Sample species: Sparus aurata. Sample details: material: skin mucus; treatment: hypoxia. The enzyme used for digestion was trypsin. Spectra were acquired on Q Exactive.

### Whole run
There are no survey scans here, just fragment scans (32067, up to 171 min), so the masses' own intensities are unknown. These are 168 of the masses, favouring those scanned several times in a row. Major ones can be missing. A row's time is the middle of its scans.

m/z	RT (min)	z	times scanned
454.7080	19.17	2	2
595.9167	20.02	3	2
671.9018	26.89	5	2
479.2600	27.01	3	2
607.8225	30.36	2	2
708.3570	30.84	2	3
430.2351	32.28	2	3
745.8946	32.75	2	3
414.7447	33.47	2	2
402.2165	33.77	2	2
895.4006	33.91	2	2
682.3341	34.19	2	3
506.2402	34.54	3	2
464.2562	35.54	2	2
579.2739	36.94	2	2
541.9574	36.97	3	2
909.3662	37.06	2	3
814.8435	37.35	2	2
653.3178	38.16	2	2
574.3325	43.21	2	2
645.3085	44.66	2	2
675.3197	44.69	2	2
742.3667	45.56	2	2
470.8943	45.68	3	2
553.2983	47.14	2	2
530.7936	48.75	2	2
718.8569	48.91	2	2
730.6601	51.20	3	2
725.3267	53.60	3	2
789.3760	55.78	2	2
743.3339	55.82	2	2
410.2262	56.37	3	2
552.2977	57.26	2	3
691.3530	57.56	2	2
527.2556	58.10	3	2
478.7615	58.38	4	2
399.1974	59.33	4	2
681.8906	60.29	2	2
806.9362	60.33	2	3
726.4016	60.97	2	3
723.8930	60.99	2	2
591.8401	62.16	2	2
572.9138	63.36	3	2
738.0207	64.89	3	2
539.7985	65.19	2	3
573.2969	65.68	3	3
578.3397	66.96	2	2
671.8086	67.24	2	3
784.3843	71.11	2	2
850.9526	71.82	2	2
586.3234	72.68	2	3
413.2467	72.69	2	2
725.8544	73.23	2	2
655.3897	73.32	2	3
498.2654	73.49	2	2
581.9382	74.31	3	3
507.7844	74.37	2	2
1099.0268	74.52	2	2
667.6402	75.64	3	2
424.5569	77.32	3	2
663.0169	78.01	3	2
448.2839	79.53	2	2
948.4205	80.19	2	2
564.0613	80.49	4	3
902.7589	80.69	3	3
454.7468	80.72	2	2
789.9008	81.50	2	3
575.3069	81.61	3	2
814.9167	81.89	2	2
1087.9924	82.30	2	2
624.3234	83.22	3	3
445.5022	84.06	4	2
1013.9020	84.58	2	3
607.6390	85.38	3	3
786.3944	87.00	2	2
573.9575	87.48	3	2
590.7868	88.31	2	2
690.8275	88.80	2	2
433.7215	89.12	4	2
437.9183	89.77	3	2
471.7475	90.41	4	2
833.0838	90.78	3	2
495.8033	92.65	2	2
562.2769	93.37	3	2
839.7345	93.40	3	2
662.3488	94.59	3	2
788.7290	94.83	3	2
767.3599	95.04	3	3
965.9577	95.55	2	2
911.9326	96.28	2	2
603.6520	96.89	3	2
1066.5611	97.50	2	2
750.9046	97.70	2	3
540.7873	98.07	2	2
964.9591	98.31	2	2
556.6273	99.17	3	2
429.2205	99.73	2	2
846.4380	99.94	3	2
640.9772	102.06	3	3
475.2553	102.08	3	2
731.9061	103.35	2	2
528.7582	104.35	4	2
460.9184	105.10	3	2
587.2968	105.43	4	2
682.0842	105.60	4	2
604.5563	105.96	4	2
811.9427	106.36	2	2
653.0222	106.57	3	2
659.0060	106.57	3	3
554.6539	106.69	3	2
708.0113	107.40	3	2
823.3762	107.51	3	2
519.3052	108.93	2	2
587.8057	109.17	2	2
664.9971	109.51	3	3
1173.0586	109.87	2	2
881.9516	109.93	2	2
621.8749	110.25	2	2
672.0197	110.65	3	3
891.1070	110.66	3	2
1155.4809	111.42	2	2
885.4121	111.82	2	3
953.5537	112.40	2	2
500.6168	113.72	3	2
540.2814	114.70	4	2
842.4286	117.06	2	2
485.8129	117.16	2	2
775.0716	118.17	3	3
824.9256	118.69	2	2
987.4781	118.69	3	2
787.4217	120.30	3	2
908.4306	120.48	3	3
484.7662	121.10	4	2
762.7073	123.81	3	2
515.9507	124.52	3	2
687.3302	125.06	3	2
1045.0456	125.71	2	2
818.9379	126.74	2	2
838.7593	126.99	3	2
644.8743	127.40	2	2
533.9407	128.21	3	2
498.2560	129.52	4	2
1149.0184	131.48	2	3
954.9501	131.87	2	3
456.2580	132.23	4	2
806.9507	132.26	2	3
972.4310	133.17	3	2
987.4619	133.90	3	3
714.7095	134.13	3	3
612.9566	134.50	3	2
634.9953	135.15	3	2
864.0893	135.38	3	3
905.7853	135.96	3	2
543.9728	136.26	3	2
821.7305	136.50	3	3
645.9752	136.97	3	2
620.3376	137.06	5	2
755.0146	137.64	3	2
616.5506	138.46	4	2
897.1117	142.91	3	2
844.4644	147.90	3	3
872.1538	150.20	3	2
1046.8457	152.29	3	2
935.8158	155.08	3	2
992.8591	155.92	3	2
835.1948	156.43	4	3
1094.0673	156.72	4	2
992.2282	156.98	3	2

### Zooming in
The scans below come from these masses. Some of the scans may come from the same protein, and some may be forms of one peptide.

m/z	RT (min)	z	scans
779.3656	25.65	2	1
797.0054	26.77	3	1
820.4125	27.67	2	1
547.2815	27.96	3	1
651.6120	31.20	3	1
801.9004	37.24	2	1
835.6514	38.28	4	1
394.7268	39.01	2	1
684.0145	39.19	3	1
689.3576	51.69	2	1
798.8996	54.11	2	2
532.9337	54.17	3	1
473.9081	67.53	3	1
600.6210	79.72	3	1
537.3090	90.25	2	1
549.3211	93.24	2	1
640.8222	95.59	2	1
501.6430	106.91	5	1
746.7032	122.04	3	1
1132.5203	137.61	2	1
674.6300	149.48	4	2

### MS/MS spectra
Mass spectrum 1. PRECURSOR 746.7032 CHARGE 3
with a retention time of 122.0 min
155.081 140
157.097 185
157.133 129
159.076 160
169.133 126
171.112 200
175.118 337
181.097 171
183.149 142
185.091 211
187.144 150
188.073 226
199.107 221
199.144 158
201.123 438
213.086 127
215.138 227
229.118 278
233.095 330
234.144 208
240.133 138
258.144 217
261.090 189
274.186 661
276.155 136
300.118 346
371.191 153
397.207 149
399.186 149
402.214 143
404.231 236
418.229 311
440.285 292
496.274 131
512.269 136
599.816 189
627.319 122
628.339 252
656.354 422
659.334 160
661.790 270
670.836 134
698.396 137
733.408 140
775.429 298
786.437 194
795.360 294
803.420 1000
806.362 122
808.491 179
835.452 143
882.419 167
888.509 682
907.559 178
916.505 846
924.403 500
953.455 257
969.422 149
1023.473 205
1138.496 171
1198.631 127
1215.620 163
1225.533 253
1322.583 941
Labelled peaks: 175.118: y(1), 274.186: y(2), 300.118: internal PSD, 399.186: internal PSDV, 402.214: b(7) 2+, 656.354: b(6), 661.790: y(11) 2+, 775.429: a(7), 795.360: y(6), 803.420: b(7), 888.509: a(8), 916.505: b(8), 924.403: y(7), 1023.473: y(8), 1138.496: y(9), 1215.620: b(11), 1225.533: y(10), 1322.583: y(11)
Shortlist:
1. GRPITMFIPSDVENYEDVR, confident, 99%

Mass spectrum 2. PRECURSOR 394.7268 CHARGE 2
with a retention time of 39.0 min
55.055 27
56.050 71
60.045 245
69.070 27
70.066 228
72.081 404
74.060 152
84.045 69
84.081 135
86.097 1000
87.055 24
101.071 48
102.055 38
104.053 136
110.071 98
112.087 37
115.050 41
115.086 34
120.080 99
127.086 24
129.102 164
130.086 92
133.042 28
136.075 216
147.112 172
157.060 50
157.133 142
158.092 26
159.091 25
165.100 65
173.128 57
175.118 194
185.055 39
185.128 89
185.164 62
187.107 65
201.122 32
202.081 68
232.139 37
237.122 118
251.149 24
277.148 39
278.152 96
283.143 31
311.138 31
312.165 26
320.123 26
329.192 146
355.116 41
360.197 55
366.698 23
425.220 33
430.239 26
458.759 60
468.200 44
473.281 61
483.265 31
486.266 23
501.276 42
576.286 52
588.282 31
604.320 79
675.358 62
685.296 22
Labelled peaks: 84.045: Q-NH3 immonium, 86.097: L/I immonium, 101.071: Q immonium, 104.053: M immonium, 112.087: R-NH3 immonium, 157.133: a(2), 158.092: y(1)-NH3, 175.118: y(1), 185.128: b(2), 360.197: y(3), 473.281: y(4), 604.320: y(5), 675.358: y(6)
Shortlist:
1. IAMLGQR, confident, 99%

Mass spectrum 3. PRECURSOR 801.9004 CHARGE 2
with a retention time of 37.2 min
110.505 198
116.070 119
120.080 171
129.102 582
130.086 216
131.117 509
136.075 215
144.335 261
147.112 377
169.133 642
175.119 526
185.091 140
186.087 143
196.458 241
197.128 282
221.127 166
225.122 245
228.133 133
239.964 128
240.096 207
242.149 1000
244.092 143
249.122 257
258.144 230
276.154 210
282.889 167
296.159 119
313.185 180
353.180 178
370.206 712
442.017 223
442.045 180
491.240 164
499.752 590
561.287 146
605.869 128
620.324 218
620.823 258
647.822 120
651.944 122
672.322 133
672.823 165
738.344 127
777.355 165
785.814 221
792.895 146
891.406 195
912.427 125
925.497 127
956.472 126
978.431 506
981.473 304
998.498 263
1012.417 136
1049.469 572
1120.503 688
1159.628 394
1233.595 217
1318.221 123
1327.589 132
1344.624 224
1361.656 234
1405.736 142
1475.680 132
Labelled peaks: 129.102: y(1)-H2O, 130.086: y(1)-NH3, 147.112: y(1), 225.122: b(2)-NH3, 242.149: b(2), 258.144: y(2)-H2O, 276.154: y(2), 313.185: internal QLA, 353.180: b(3)-NH3, 370.206: b(3), 561.287: y(5), 672.322: y(6)-H2O, 672.823: y(13)-NH3 2+, 777.355: y(7), 792.895: precursor-H2O 2+, 891.406: y(8), 978.431: y(9), 1049.469: y(10), 1120.503: y(11), 1233.595: y(12), 1344.624: y(13)-NH3, 1361.656: y(13)
Shortlist:
1. LQQLAASNSEDAVEK, confident, 99%

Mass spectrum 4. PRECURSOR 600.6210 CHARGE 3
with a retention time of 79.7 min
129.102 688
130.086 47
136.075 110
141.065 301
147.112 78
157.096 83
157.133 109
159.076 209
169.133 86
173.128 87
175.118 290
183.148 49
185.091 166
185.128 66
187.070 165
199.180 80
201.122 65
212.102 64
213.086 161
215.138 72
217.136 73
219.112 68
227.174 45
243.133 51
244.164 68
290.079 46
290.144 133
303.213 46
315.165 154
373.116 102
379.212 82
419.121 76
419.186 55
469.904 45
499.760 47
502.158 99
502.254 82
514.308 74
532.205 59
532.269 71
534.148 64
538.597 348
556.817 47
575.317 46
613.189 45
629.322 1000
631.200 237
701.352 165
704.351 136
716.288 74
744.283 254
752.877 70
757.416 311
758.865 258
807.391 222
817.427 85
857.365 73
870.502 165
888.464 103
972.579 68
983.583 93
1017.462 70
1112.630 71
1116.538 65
Labelled peaks: 159.076: a(2), 175.118: y(1), 185.091: internal DP-CO, 187.070: b(2), 199.180: internal LI-CO, 213.086: internal DP, 215.138: internal EL-CO, 227.174: internal LI, 243.133: internal EL, 290.079: internal C(cam)E, 290.144: y(2), 315.165: y(5) 2+, 373.116: internal PDC(cam), 379.212: y(6) 2+, 419.121: internal C(cam)EE, 419.186: y(3), 502.158: internal PDC(cam)E, 532.205: internal C(cam)EEL, 532.269: y(4), 534.148: internal DC(cam)EE, 538.597: y(13) 3+, 556.817: y(9) 2+, 629.322: y(5), 631.200: internal PDC(cam)EE, 701.352: y(11) 2+, 744.283: internal PDC(cam)EEL, 757.416: y(6), 758.865: y(12) 2+, 807.391: y(13) 2+, 870.502: y(7), 983.583: y(8), 1112.630: y(9)
Shortlist:
1. ADPDC(cam)EELIKPLEDR, confident, 99%

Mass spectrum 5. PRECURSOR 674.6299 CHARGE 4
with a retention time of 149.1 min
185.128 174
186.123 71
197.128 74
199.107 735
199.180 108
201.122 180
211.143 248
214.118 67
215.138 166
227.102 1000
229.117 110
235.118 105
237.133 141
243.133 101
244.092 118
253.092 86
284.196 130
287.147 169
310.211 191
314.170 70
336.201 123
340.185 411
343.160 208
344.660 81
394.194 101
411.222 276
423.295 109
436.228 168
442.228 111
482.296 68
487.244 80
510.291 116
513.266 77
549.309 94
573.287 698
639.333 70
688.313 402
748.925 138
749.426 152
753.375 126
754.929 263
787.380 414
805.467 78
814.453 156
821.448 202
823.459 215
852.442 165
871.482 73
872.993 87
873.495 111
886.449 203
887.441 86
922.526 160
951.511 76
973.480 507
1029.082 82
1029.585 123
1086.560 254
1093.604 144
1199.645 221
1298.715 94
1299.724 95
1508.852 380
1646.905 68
Labelled peaks: 185.128: internal LA, 186.123: internal NV-CO, 199.107: a(2), 201.122: internal LS, 211.143: internal PL, 214.118: internal NV, 215.138: internal EL-CO, 227.102: b(2), 229.117: internal VE, 235.118: internal HP, 237.133: internal VH, 243.133: internal EL, 244.092: internal EN, 253.092: internal DH, 284.196: internal LAV, 287.147: y(4) 2+, 310.211: internal PLV, 314.170: internal ELA, 336.201: internal VVH, 340.185: b(3), 343.160: internal VEN, 344.660: y(5) 2+, 394.194: y(6) 2+, 411.222: b(4), 423.295: internal PLVL, 436.228: y(3), 442.228: internal VENV, 482.296: a(5), 487.244: y(8) 2+, 510.291: b(5), 549.309: y(14) 3+, 573.287: y(4), 639.333: b(6), 688.313: y(5), 748.925: b(14) 2+, 749.426: b(14) 2+ M+1, 753.375: b(7), 754.929: y(13) 2+, 787.380: y(6), 805.467: b(15) 2+, 814.453: y(14)-H2O 2+, 823.459: y(14) 2+, 852.442: b(8), 872.993: y(15) 2+, 873.495: y(15) 2+ M+1, 886.449: y(7), 922.526: y(16) 2+, 951.511: b(9), 973.480: y(8), 1029.082: y(18) 2+, 1029.585: y(18) 2+ M+1, 1086.560: y(9), 1093.604: y(19) 2+, 1199.645: y(10), 1298.715: y(11), 1299.724: y(23) 2+, 1508.852: y(13)
Shortlist:
1. PELAVENVVVHPLVLLSVVDHFNR, confident, 99%

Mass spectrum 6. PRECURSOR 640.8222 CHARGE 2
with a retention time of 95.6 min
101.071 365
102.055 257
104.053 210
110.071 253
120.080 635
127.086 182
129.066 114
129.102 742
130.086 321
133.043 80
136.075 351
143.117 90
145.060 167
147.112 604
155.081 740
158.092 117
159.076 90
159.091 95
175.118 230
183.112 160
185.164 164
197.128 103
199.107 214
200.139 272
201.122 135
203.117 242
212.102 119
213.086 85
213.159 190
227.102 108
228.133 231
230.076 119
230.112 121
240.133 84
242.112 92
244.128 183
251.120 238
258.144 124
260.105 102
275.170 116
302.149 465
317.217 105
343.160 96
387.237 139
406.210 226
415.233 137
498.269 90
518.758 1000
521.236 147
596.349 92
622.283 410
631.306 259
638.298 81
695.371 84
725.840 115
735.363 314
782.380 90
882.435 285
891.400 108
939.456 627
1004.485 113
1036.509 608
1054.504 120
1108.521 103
Labelled peaks: 101.071: Q immonium, 104.053: M immonium, 120.080: F immonium, 127.086: internal PG-CO, 129.102: y(1)-H2O, 130.086: y(1)-NH3, 145.060: b(2), 147.112: y(1), 155.081: internal PG, 197.128: internal VP, 244.128: b(3), 258.144: y(2)-NH3, 260.105: internal MQ, 275.170: y(2), 302.149: internal PGF, 406.210: y(3), 415.233: internal PGFL, 518.758: y(9) 2+, 521.236: y(4), 622.283: y(5), 631.306: internal PGFLTD, 735.363: y(6), 882.435: y(7), 939.456: y(8), 1036.509: y(9)
Shortlist:
1. SGVPGFLTDMQK via the M+1 peak, fairly confident, 90%

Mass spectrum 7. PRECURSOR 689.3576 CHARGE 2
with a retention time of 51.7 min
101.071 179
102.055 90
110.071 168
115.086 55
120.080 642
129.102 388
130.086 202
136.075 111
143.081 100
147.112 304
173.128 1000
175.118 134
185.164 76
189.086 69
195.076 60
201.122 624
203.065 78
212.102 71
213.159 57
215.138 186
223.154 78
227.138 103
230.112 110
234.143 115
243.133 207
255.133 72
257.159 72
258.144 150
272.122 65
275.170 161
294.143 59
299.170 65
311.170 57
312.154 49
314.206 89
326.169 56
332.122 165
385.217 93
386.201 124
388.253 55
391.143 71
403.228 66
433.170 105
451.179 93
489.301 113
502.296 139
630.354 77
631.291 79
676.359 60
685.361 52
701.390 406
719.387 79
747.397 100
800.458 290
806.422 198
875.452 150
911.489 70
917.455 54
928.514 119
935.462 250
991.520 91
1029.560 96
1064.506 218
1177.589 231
Labelled peaks: 101.071: Q immonium, 102.055: E immonium, 129.102: y(1)-H2O, 130.086: y(1)-NH3, 147.112: y(1), 173.128: a(2), 185.164: internal VL-CO, 201.122: b(2), 213.159: internal VL, 215.138: internal TL, 243.133: internal LE, 257.159: y(2)-H2O, 258.144: y(2)-NH3, 275.170: y(2), 314.206: b(3), 388.253: y(3), 489.301: y(4), 719.387: y(6), 806.422: y(7), 917.455: y(8)-H2O, 935.462: y(8), 1064.506: y(9), 1177.589: y(10)
Shortlist:
1. TVLEESTETLQK, confident, 99%
Another precursor seems to contribute: STSDIQADSSVLR, 2+, precursor 689.85. Ions: 175.118: y(1), 189.086: b(2), 391.143: b(4), 676.359: y(6), 747.397: y(7), 875.452: y(8)

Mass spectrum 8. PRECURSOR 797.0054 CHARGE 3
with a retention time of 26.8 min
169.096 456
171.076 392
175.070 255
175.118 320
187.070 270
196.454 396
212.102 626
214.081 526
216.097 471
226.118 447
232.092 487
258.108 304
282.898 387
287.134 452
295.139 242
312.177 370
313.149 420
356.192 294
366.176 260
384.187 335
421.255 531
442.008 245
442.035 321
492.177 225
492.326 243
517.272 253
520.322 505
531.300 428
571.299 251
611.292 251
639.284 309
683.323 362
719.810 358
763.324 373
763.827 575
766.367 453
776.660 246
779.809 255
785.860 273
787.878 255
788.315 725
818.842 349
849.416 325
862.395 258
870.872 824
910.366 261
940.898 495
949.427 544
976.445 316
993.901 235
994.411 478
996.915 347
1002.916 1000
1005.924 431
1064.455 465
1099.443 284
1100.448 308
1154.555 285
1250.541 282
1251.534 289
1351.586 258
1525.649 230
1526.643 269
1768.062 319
Labelled peaks: 175.070: b(2), 214.081: b(3)-H2O, 232.092: b(3), 492.177: b(5), 531.300: y(4), 719.810: y(12) 2+, 763.324: y(13) 2+, 763.827: y(13) 2+ M+1, 818.842: y(14)-NH3 2+, 862.395: y(7), 870.872: y(15) 2+, 949.427: y(8), 1064.455: y(9), 1250.541: y(10), 1251.534: y(10) M+1, 1351.586: y(11), 1525.649: y(13), 1526.643: y(13) M+1
Shortlist:
1. SSGMERSQSSTWDSSEDNRNK via the M+1 peak, fairly confident, 90%
2. SSGMERSQ(deam)SSTWDSSEDNRNK, doubtful, 10%

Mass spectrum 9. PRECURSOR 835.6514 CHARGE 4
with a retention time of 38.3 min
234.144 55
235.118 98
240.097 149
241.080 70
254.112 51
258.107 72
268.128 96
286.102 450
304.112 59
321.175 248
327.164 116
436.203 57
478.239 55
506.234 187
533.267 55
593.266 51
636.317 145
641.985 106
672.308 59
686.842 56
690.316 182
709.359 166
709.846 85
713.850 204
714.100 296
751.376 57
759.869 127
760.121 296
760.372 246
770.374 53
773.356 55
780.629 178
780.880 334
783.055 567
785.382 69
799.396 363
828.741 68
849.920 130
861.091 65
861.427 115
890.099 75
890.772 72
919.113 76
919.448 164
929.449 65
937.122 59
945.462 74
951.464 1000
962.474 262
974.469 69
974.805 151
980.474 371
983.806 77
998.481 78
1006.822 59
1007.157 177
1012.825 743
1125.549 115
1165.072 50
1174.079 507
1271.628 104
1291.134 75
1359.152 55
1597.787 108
Labelled peaks: 234.144: y(2), 235.118: internal PH, 286.102: b(3)-H2O, 304.112: b(3), 321.175: y(3), 327.164: internal PQT, 436.203: y(4), 506.234: internal PSSPH, 533.267: y(15) 3+, 636.317: y(12) 2+, 641.985: y(18) 3+, 686.842: y(13) 2+, 759.869: y(29) 4+, 760.121: y(29) 4+ M+1, 760.372: y(29) 4+ M+2, 783.055: y(22) 3+, 799.396: y(15) 2+, 828.741: y(23) 3+, 849.920: y(16) 2+, 861.091: y(24) 3+, 861.427: y(24) 3+ M+1, 890.099: y(25) 3+, 919.113: y(26) 3+, 919.448: y(26) 3+ M+1, 951.464: y(27) 3+, 962.474: y(18) 2+, 980.474: y(28) 3+, 1012.825: y(29) 3+, 1125.549: y(21) 2+, 1165.072: y(22)-H2O 2+, 1174.079: y(22) 2+, 1271.628: y(12), 1291.134: y(24) 2+, 1597.787: y(15)
Shortlist:
1. DSTPSPSSPHPPQTPQTPQTPQRPAQSADSSK, confident, 99%

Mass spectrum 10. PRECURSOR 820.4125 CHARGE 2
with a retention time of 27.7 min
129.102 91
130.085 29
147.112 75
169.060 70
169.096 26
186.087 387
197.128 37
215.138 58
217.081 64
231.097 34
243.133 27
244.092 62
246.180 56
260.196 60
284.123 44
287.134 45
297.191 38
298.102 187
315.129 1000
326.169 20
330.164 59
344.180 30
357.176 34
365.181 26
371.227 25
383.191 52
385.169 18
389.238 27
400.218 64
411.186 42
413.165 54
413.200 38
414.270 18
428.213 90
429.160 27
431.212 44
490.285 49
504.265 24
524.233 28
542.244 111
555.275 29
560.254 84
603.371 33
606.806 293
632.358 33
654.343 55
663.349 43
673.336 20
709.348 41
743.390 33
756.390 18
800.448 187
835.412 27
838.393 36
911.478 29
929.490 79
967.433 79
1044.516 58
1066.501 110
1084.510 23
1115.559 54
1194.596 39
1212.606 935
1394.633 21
Labelled peaks: 129.102: y(1)-H2O, 130.085: y(1)-NH3, 147.112: y(1), 169.060: b(2)-NH3, 169.096: internal PA, 186.087: b(2), 215.138: internal EI-CO, 243.133: internal EI, 244.092: internal NE, 246.180: y(2), 284.123: internal PAD, 287.134: a(3), 297.191: internal PAK, 298.102: b(3)-NH3, 315.129: b(3), 357.176: internal NEI, 400.218: a(4), 411.186: b(4)-NH3, 413.165: internal PADE, 428.213: b(4), 504.265: y(4), 555.275: internal PAKEE, 606.806: y(11) 2+, 632.358: y(5), 654.343: y(12)-H2O 2+, 663.349: y(12) 2+, 800.448: y(7), 911.478: y(8)-H2O, 929.490: y(8), 1044.516: y(9), 1115.559: y(10), 1194.596: y(11)-H2O, 1212.606: y(11), 1394.633: b(13)
Shortlist:
1. ANEIPADEPAKEEVK, confident, 99%

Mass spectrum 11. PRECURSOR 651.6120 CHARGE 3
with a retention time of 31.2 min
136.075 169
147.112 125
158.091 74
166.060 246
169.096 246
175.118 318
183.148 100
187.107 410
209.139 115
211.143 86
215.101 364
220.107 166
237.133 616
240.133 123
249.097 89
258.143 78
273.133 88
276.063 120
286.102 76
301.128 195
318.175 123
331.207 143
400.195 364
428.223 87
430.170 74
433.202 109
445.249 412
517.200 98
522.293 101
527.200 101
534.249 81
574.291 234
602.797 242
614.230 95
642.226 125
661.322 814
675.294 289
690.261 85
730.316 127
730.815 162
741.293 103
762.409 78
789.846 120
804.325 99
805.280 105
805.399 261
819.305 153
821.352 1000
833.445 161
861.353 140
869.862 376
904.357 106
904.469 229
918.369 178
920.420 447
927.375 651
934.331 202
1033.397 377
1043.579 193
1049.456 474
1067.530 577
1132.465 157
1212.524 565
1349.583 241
Labelled peaks: 136.075: Y immonium, 158.091: y(1)-NH3, 175.118: y(1), 187.107: a(2), 215.101: b(2), 273.133: internal HY-CO, 276.063: internal DC(cam), 301.128: internal HY, 331.207: y(3), 428.223: y(4)-NH3, 430.170: internal HYE, 445.249: y(4), 517.200: b(8) 2+, 527.200: internal C(cam)TQH, 574.291: y(5), 661.322: y(6), 675.294: y(11) 2+, 690.261: b(11) 2+, 730.316: y(12)-H2O 2+, 730.815: y(12)-NH3 2+, 741.293: b(6), 789.846: y(13) 2+, 804.325: y(7)-NH3, 821.352: y(7), 861.353: y(14)-NH3 2+, 869.862: y(14) 2+, 904.357: b(7), 918.369: y(15)-H2O 2+, 920.420: y(8), 927.375: y(15) 2+, 1033.397: b(8), 1049.456: y(9), 1132.465: b(9), 1212.524: y(10), 1349.583: y(11)
Shortlist:
1. VDC(cam)TQHYEVC(cam)SENGVR, confident, 99%

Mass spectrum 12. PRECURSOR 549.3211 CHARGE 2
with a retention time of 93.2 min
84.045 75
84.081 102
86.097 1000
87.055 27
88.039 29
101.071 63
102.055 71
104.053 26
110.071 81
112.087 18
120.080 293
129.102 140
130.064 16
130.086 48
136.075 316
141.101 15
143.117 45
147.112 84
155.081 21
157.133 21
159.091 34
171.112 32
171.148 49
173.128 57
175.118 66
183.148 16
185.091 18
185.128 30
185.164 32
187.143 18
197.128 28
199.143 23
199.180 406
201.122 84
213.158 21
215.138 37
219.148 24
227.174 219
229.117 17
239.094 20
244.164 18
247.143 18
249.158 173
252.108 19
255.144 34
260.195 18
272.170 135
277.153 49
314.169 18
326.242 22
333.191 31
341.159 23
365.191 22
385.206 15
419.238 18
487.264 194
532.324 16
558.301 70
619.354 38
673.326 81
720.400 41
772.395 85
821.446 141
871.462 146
Labelled peaks: 84.081: K-NH3 immonium, 86.097: L/I immonium, 88.039: D immonium, 129.102: y(1)-H2O, 130.086: y(1)-NH3, 147.112: y(1), 155.081: internal PG, 159.091: W immonium, 171.148: internal VV-CO, 185.164: internal IV-CO, 199.143: internal VV, 199.180: a(2), 213.158: internal IV, 227.174: b(2), 314.169: internal VVD, 326.242: b(3), 333.191: y(2), 341.159: internal PGW, 385.206: internal VVDA, 487.264: y(4), 558.301: y(5), 673.326: y(6), 772.395: y(7), 871.462: y(8)
Shortlist:
1. LIVVDAPGWK, confident, 99%

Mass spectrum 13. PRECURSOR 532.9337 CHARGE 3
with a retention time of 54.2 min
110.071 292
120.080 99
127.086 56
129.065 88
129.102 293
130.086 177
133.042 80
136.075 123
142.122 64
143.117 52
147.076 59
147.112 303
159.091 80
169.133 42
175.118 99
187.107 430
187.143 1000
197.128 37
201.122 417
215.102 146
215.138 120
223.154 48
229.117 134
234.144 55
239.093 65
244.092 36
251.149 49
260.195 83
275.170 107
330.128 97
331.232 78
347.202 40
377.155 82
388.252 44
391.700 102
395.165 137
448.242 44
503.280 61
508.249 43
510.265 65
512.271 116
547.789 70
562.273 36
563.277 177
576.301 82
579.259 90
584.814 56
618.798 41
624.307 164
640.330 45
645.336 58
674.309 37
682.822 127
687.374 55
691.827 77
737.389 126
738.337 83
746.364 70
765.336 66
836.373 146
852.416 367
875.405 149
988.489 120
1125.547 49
Labelled peaks: 110.071: H immonium, 129.102: y(1)-H2O, 130.086: y(1)-NH3, 147.112: y(1), 187.143: a(2), 197.128: b(2)-H2O, 215.138: b(2), 244.092: internal GDA, 260.195: y(2), 331.232: y(3), 377.155: internal EQH-H2O, 395.165: internal EQH, 503.280: y(5), 508.249: internal IEQH, 563.277: y(10) 2+, 618.798: y(11)-NH3 2+, 682.822: y(12)-H2O 2+, 691.827: y(12) 2+, 746.364: y(7), 875.405: y(8), 988.489: y(9), 1125.547: y(10)
Shortlist:
1. TIEQHIENEGDALK, confident, 99%

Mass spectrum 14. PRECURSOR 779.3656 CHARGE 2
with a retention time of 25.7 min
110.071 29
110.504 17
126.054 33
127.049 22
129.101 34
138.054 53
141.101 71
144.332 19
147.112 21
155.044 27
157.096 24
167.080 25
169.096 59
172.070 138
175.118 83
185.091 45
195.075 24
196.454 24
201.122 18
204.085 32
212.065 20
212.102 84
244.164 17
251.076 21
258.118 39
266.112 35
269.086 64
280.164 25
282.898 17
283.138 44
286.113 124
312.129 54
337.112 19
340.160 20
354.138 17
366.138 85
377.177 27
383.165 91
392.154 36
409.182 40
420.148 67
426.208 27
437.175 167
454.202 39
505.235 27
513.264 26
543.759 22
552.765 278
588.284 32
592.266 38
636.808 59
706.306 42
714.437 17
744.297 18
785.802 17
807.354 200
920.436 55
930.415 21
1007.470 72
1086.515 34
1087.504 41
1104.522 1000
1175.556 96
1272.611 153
Labelled peaks: 141.101: internal PA-CO, 155.044: b(2)-NH3, 157.096: internal PS-CO, 167.080: internal PS-H2O, 169.096: internal PA, 172.070: b(2), 175.118: y(1), 185.091: internal PS, 201.122: internal SI, 212.102: internal NP, 258.118: a(3), 269.086: b(3)-NH3, 283.138: internal NPA, 286.113: b(3), 366.138: b(4)-NH3, 377.177: y(3), 383.165: b(4), 426.208: a(5), 437.175: b(5)-NH3, 454.202: b(5), 505.235: y(4), 513.264: internal PSITN, 543.759: y(10)-H2O 2+, 552.765: y(10) 2+, 588.284: y(11) 2+, 592.266: y(5), 636.808: y(12) 2+, 706.306: y(6), 807.354: y(7), 920.436: y(8), 1007.470: y(9), 1086.515: y(10)-H2O, 1087.504: y(10)-NH3, 1104.522: y(10), 1175.556: y(11), 1272.611: y(12)
Shortlist:
1. GNNPAPSITNSQSDR, confident, 99%

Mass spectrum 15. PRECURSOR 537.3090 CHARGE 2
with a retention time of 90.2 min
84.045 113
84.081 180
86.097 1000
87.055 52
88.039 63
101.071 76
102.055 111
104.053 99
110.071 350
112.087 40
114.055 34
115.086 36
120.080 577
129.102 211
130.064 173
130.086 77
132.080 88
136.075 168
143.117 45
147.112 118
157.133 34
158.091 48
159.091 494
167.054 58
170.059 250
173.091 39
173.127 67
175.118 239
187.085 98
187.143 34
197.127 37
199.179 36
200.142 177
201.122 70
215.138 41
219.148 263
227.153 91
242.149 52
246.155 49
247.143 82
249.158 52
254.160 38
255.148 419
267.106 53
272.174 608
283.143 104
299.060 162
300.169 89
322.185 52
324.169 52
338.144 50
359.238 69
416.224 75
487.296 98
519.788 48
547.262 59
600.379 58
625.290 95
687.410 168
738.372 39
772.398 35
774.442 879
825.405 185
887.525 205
Labelled peaks: 84.045: Q-NH3 immonium, 86.097: L/I immonium, 101.071: Q immonium, 112.087: R-NH3 immonium, 158.091: y(1)-NH3, 159.091: W immonium, 173.127: internal LS-CO, 175.118: y(1), 201.122: internal LS, 242.149: internal LQ, 246.155: y(2), 272.174: a(2), 300.169: b(2), 359.238: y(3), 487.296: y(4), 600.379: y(5), 687.410: y(6), 774.442: y(7), 887.525: y(8)
Shortlist:
1. WLSSLQIAR, confident, 99%

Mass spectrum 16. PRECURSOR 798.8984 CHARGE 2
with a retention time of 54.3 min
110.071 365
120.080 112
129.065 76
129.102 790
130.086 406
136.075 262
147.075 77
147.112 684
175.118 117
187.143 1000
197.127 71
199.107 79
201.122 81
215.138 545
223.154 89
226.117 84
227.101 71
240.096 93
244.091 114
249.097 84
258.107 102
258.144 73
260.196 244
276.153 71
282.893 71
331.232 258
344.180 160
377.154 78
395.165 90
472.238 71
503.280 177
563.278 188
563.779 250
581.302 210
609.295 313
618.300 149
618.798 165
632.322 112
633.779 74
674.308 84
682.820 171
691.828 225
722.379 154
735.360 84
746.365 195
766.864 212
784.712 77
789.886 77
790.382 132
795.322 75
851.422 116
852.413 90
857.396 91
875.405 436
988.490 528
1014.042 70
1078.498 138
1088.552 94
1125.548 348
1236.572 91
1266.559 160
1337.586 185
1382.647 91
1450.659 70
The same neutral mass as scan 13, in a different charge state and at about the same time. The peaks in common include scan 13's y(3), y(5), y(7), y(8), y(9), y(10), y(10) 2+ and y(12) 2+.
Labelled peaks: 110.071: H immonium, 129.102: y(1)-H2O, 130.086: y(1)-NH3, 147.112: y(1), 187.143: a(2), 197.127: b(2)-H2O, 215.138: b(2), 240.096: internal EQ-H2O, 244.091: internal EN, 258.107: internal EQ, 260.196: y(2), 331.232: y(3), 344.180: b(3), 377.154: internal EQH-H2O, 395.165: internal EQH, 472.238: b(4), 503.280: y(5), 563.278: y(10) 2+, 563.779: y(10) 2+ M+1, 581.302: a(5), 609.295: b(5), 618.300: y(11)-H2O 2+, 618.798: y(11)-NH3 2+, 632.322: y(6), 633.779: b(11) 2+, 682.820: y(12)-H2O 2+, 691.828: y(12) 2+, 722.379: b(6), 746.365: y(7), 789.886: precursor-H2O 2+, 790.382: precursor-NH3 2+, 851.422: b(7), 857.396: y(8)-H2O, 875.405: y(8), 988.490: y(9), 1125.548: y(10), 1236.572: y(11)-NH3, 1266.559: b(11), 1337.586: b(12), 1382.647: y(12)
Shortlist:
1. TIEQHIENEGDALK, confident, 99%

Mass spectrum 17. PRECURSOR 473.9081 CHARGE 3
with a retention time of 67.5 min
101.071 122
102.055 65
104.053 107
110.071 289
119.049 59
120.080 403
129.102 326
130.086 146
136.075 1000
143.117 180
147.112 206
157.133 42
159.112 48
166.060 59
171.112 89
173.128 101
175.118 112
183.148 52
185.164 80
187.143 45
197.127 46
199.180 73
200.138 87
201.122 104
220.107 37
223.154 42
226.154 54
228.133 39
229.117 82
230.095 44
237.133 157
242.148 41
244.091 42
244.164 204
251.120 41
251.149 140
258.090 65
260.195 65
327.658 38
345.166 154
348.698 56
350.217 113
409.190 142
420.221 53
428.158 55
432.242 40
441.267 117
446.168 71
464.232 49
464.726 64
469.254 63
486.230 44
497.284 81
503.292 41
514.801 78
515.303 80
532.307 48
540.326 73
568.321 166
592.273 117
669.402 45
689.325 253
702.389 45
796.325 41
Labelled peaks: 110.071: H immonium, 120.080: F immonium, 129.102: y(1)-H2O, 130.086: y(1)-NH3, 136.075: Y immonium, 147.112: y(1), 223.154: internal HL-CO, 226.154: y(2)-H2O, 230.095: internal PC(cam)-CO, 237.133: b(2), 244.164: y(2), 251.149: internal HL, 258.090: internal PC(cam), 345.166: y(6) 2+, 350.217: b(3), 432.242: y(4), 446.168: internal PC(cam)ST, 469.254: internal HLFA, 497.284: b(4), 540.326: a(5), 568.321: b(5), 592.273: y(5), 689.325: y(6)
Shortlist:
1. VHLFAYPC(cam)STPK, confident, 99%

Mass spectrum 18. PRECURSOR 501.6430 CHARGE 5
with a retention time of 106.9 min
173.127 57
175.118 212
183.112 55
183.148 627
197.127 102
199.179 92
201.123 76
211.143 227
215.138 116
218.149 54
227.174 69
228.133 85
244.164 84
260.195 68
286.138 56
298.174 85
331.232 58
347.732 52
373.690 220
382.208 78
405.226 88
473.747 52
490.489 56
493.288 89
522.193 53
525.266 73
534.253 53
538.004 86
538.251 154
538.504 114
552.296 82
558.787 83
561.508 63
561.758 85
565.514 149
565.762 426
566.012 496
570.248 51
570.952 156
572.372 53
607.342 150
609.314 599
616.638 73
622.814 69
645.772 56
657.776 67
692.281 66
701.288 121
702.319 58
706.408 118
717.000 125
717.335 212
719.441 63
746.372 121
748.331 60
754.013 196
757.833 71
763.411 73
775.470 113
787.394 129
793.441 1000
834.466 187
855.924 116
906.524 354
Labelled peaks: 175.118: y(1), 228.133: b(3), 373.690: y(6) 2+, 405.226: y(3), 473.747: y(8) 2+, 525.266: y(14) 3+, 552.296: y(4), 570.952: y(15) 3+, 609.314: y(5), 616.638: y(16) 3+, 717.000: y(19) 3+, 717.335: y(19) 3+ M+1, 746.372: y(6), 787.394: y(14) 2+, 855.924: y(15) 2+
Shortlist:
1. AGVQGDEHHGGRDLESLHGFVMR, confident, 99%

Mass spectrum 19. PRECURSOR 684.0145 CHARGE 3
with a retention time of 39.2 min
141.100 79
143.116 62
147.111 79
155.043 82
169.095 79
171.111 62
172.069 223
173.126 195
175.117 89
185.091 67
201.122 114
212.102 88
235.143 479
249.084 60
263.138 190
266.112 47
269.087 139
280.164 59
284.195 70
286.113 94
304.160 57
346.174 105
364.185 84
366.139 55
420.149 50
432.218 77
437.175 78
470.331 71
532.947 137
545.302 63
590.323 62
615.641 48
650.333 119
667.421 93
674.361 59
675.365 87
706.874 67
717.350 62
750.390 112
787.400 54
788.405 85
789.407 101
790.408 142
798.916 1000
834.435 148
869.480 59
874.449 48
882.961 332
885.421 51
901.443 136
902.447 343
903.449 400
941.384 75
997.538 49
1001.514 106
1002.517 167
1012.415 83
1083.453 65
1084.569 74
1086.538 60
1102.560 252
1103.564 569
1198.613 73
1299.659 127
Relative to scan 14, this peptide measures about 492.31 Da heavier. The peaks in common include scan 14's b(2) and b(3). Shifted by that mass: that scan's y(1) to 667.421 (y(6) here), y(3) to 869.480 (y(8) here), y(4) to 997.538 (y(9) here), y(5) to 1084.569 (y(10) here), y(6) to 1198.613 (y(11) here).
Labelled peaks: 147.111: y(1), 155.043: b(2)-NH3, 172.069: b(2), 269.087: b(3)-NH3, 286.113: b(3), 366.139: b(4)-NH3, 437.175: b(5)-NH3, 650.333: y(12) 2+, 667.421: y(6), 706.874: y(13) 2+, 750.390: y(14) 2+, 790.408: y(15)-NH3 2+, 798.916: y(15) 2+, 834.435: y(16) 2+, 869.480: y(8), 874.449: y(17)-NH3 2+, 882.961: y(17) 2+, 997.538: y(9), 1084.569: y(10), 1198.613: y(11), 1299.659: y(12)
Shortlist:
1. GNNPAPSITNSQSDRGPPLK, confident, 99%

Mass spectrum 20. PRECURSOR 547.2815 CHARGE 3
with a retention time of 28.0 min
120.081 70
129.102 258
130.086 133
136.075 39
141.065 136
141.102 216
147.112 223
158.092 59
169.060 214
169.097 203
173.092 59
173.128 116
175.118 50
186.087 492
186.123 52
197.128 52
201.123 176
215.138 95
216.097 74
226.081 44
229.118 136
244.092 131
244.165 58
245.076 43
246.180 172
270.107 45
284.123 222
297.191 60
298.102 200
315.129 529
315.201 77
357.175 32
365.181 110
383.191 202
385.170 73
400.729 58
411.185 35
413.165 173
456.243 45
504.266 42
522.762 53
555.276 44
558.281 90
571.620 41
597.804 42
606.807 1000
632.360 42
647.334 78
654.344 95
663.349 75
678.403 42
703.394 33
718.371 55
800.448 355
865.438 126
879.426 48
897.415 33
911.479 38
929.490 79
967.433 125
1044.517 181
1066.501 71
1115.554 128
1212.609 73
Same neutral mass as scan 10, at another charge and at about the same time. Shared peaks include scan 10's y(5), y(7), y(8), y(9), y(10), y(11), y(11) 2+ and y(12) 2+.
Labelled peaks: 129.102: y(1)-H2O, 130.086: y(1)-NH3, 141.102: internal PA-CO, 147.112: y(1), 158.092: a(2), 169.060: b(2)-NH3, 169.097: internal PA, 186.087: b(2), 201.123: internal EV-CO, 216.097: internal NE-CO, 226.081: internal NE-H2O, 229.118: internal EV, 244.092: internal NE, 245.076: internal DE, 246.180: y(2), 284.123: internal PAD, 297.191: internal PAK, 298.102: b(3)-NH3, 315.129: b(3), 357.175: internal NEI, 400.729: y(7) 2+, 411.185: b(4)-NH3, 413.165: internal PADE, 456.243: y(8)-H2O 2+, 504.266: y(4), 522.762: y(9) 2+, 555.276: internal PAKEE, 558.281: y(10) 2+, 597.804: y(11)-H2O 2+, 606.807: y(11) 2+, 632.360: y(5), 654.344: y(12)-H2O 2+, 663.349: y(12) 2+, 703.394: y(6), 800.448: y(7), 911.479: y(8)-H2O, 929.490: y(8), 1044.517: y(9), 1115.554: y(10), 1212.609: y(11)
Shortlist:
1. ANEIPADEPAKEEVK, fairly confident, 90%

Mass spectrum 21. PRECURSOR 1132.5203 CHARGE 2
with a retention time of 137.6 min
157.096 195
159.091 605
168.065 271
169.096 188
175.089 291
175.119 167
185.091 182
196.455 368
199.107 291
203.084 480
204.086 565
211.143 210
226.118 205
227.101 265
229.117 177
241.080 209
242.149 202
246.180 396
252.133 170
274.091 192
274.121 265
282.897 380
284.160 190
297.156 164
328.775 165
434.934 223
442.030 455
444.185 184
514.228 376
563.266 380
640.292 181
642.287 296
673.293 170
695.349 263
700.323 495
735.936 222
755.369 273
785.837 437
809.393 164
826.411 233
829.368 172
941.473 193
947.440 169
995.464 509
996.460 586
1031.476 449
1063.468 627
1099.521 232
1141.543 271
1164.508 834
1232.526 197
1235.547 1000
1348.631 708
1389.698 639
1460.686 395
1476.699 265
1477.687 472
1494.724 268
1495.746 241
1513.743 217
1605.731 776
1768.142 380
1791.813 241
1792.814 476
Labelled peaks: 159.091: W immonium, 175.089: a(2), 203.084: b(2), 246.180: y(2), 274.121: b(3), 444.185: internal WEQ, 514.228: internal PTWE, 563.266: y(5), 640.292: b(6)-H2O, 642.287: internal PTWEQ, 700.323: y(6), 755.369: internal PTWEQL, 829.368: y(7), 995.464: y(17) 2+, 1063.468: y(9), 1099.521: b(10), 1164.508: y(10), 1235.547: y(11), 1348.631: y(12), 1476.699: y(13), 1605.731: y(14), 1791.813: y(15), 1792.814: y(15) M+1
Shortlist:
1. AMAPTWEQLATSFEHSDDVK via the M+1 peak, confident, 99%

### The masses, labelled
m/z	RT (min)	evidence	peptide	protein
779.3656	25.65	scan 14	GNNPAPSITNSQSDR	AIG1-type G domain-containing protein (A0A671U0M7)
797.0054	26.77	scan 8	SSGMERSQSSTWDSSEDNRNK via the M+1 peak	Echinoderm microtubule-associated protein-like 4 (A0A671XS99)
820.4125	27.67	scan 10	ANEIPADEPAKEEVK	TXNDC5
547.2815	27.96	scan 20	ANEIPADEPAKEEVK	TXNDC5
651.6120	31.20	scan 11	VDC(cam)TQHYEVC(cam)SENGVR	TXNDC5
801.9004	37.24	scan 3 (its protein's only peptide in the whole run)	LQQLAASNSEDAVEK	Zgc:112496 (A0A671WIQ7) (rests on one peptide)
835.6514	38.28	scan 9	DSTPSPSSPHPPQTPQTPQTPQRPAQSADSSK	Echinoderm microtubule-associated protein-like 4 (A0A671XS99)
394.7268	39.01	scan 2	IAMLGQR	AIG1-type G domain-containing protein (A0A671U0M7)
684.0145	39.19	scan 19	GNNPAPSITNSQSDRGPPLK	AIG1-type G domain-containing protein (A0A671U0M7)
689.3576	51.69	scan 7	TVLEESTETLQK	AIG1-type G domain-containing protein (A0A671U0M7)
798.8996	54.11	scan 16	TIEQHIENEGDALK	a variant or close relative of AIG1-type G domain-containing protein (A0A671U0M7)
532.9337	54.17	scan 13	TIEQHIENEGDALK	a variant or close relative of AIG1-type G domain-containing protein (A0A671U0M7)
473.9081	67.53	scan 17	VHLFAYPC(cam)STPK	Echinoderm microtubule-associated protein-like 4 (A0A671XS99)
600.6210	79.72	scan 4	ADPDC(cam)EELIKPLEDR	Uncharacterized LOC115581582 (A0A671THP2)
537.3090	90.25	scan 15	WLSSLQIAR	AIG1-type G domain-containing protein (A0A671U0M7)
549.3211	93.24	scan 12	LIVVDAPGWK	AIG1-type G domain-containing protein (A0A671U0M7)
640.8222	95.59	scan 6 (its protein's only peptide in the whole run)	SGVPGFLTDMQK via the M+1 peak	PCTP (rests on one peptide)
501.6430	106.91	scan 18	AGVQGDEHHGGRDLESLHGFVMR	TXNDC5
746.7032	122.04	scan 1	GRPITMFIPSDVENYEDVR	Echinoderm microtubule-associated protein-like 4 (A0A671XS99)
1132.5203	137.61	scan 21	AMAPTWEQLATSFEHSDDVK via the M+1 peak	TXNDC5
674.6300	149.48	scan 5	PELAVENVVVHPLVLLSVVDHFNR	PSMD7

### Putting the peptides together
- Scans 1, 8, 9 and 17: 4 peptides of Echinoderm microtubule-associated protein-like 4 (LOC115597163, A0A671XS99). These scans cover residues 140-171, 185-205, 256-274 and 835-846 of its 997 residues.
- Scans 2, 7, 12, 13, 14, 15, 16 and 19: 7 peptides of AIG1-type G domain-containing protein (A0A671U0M7) or of its close relatives.
- Scans 10, 11, 18, 20 and 21: 4 peptides of Thioredoxin domain-containing protein 5 (TXNDC5, A0A671VP65). These scans cover residues 197-216, 220-235, 287-301 and 384-406 of its 412 residues.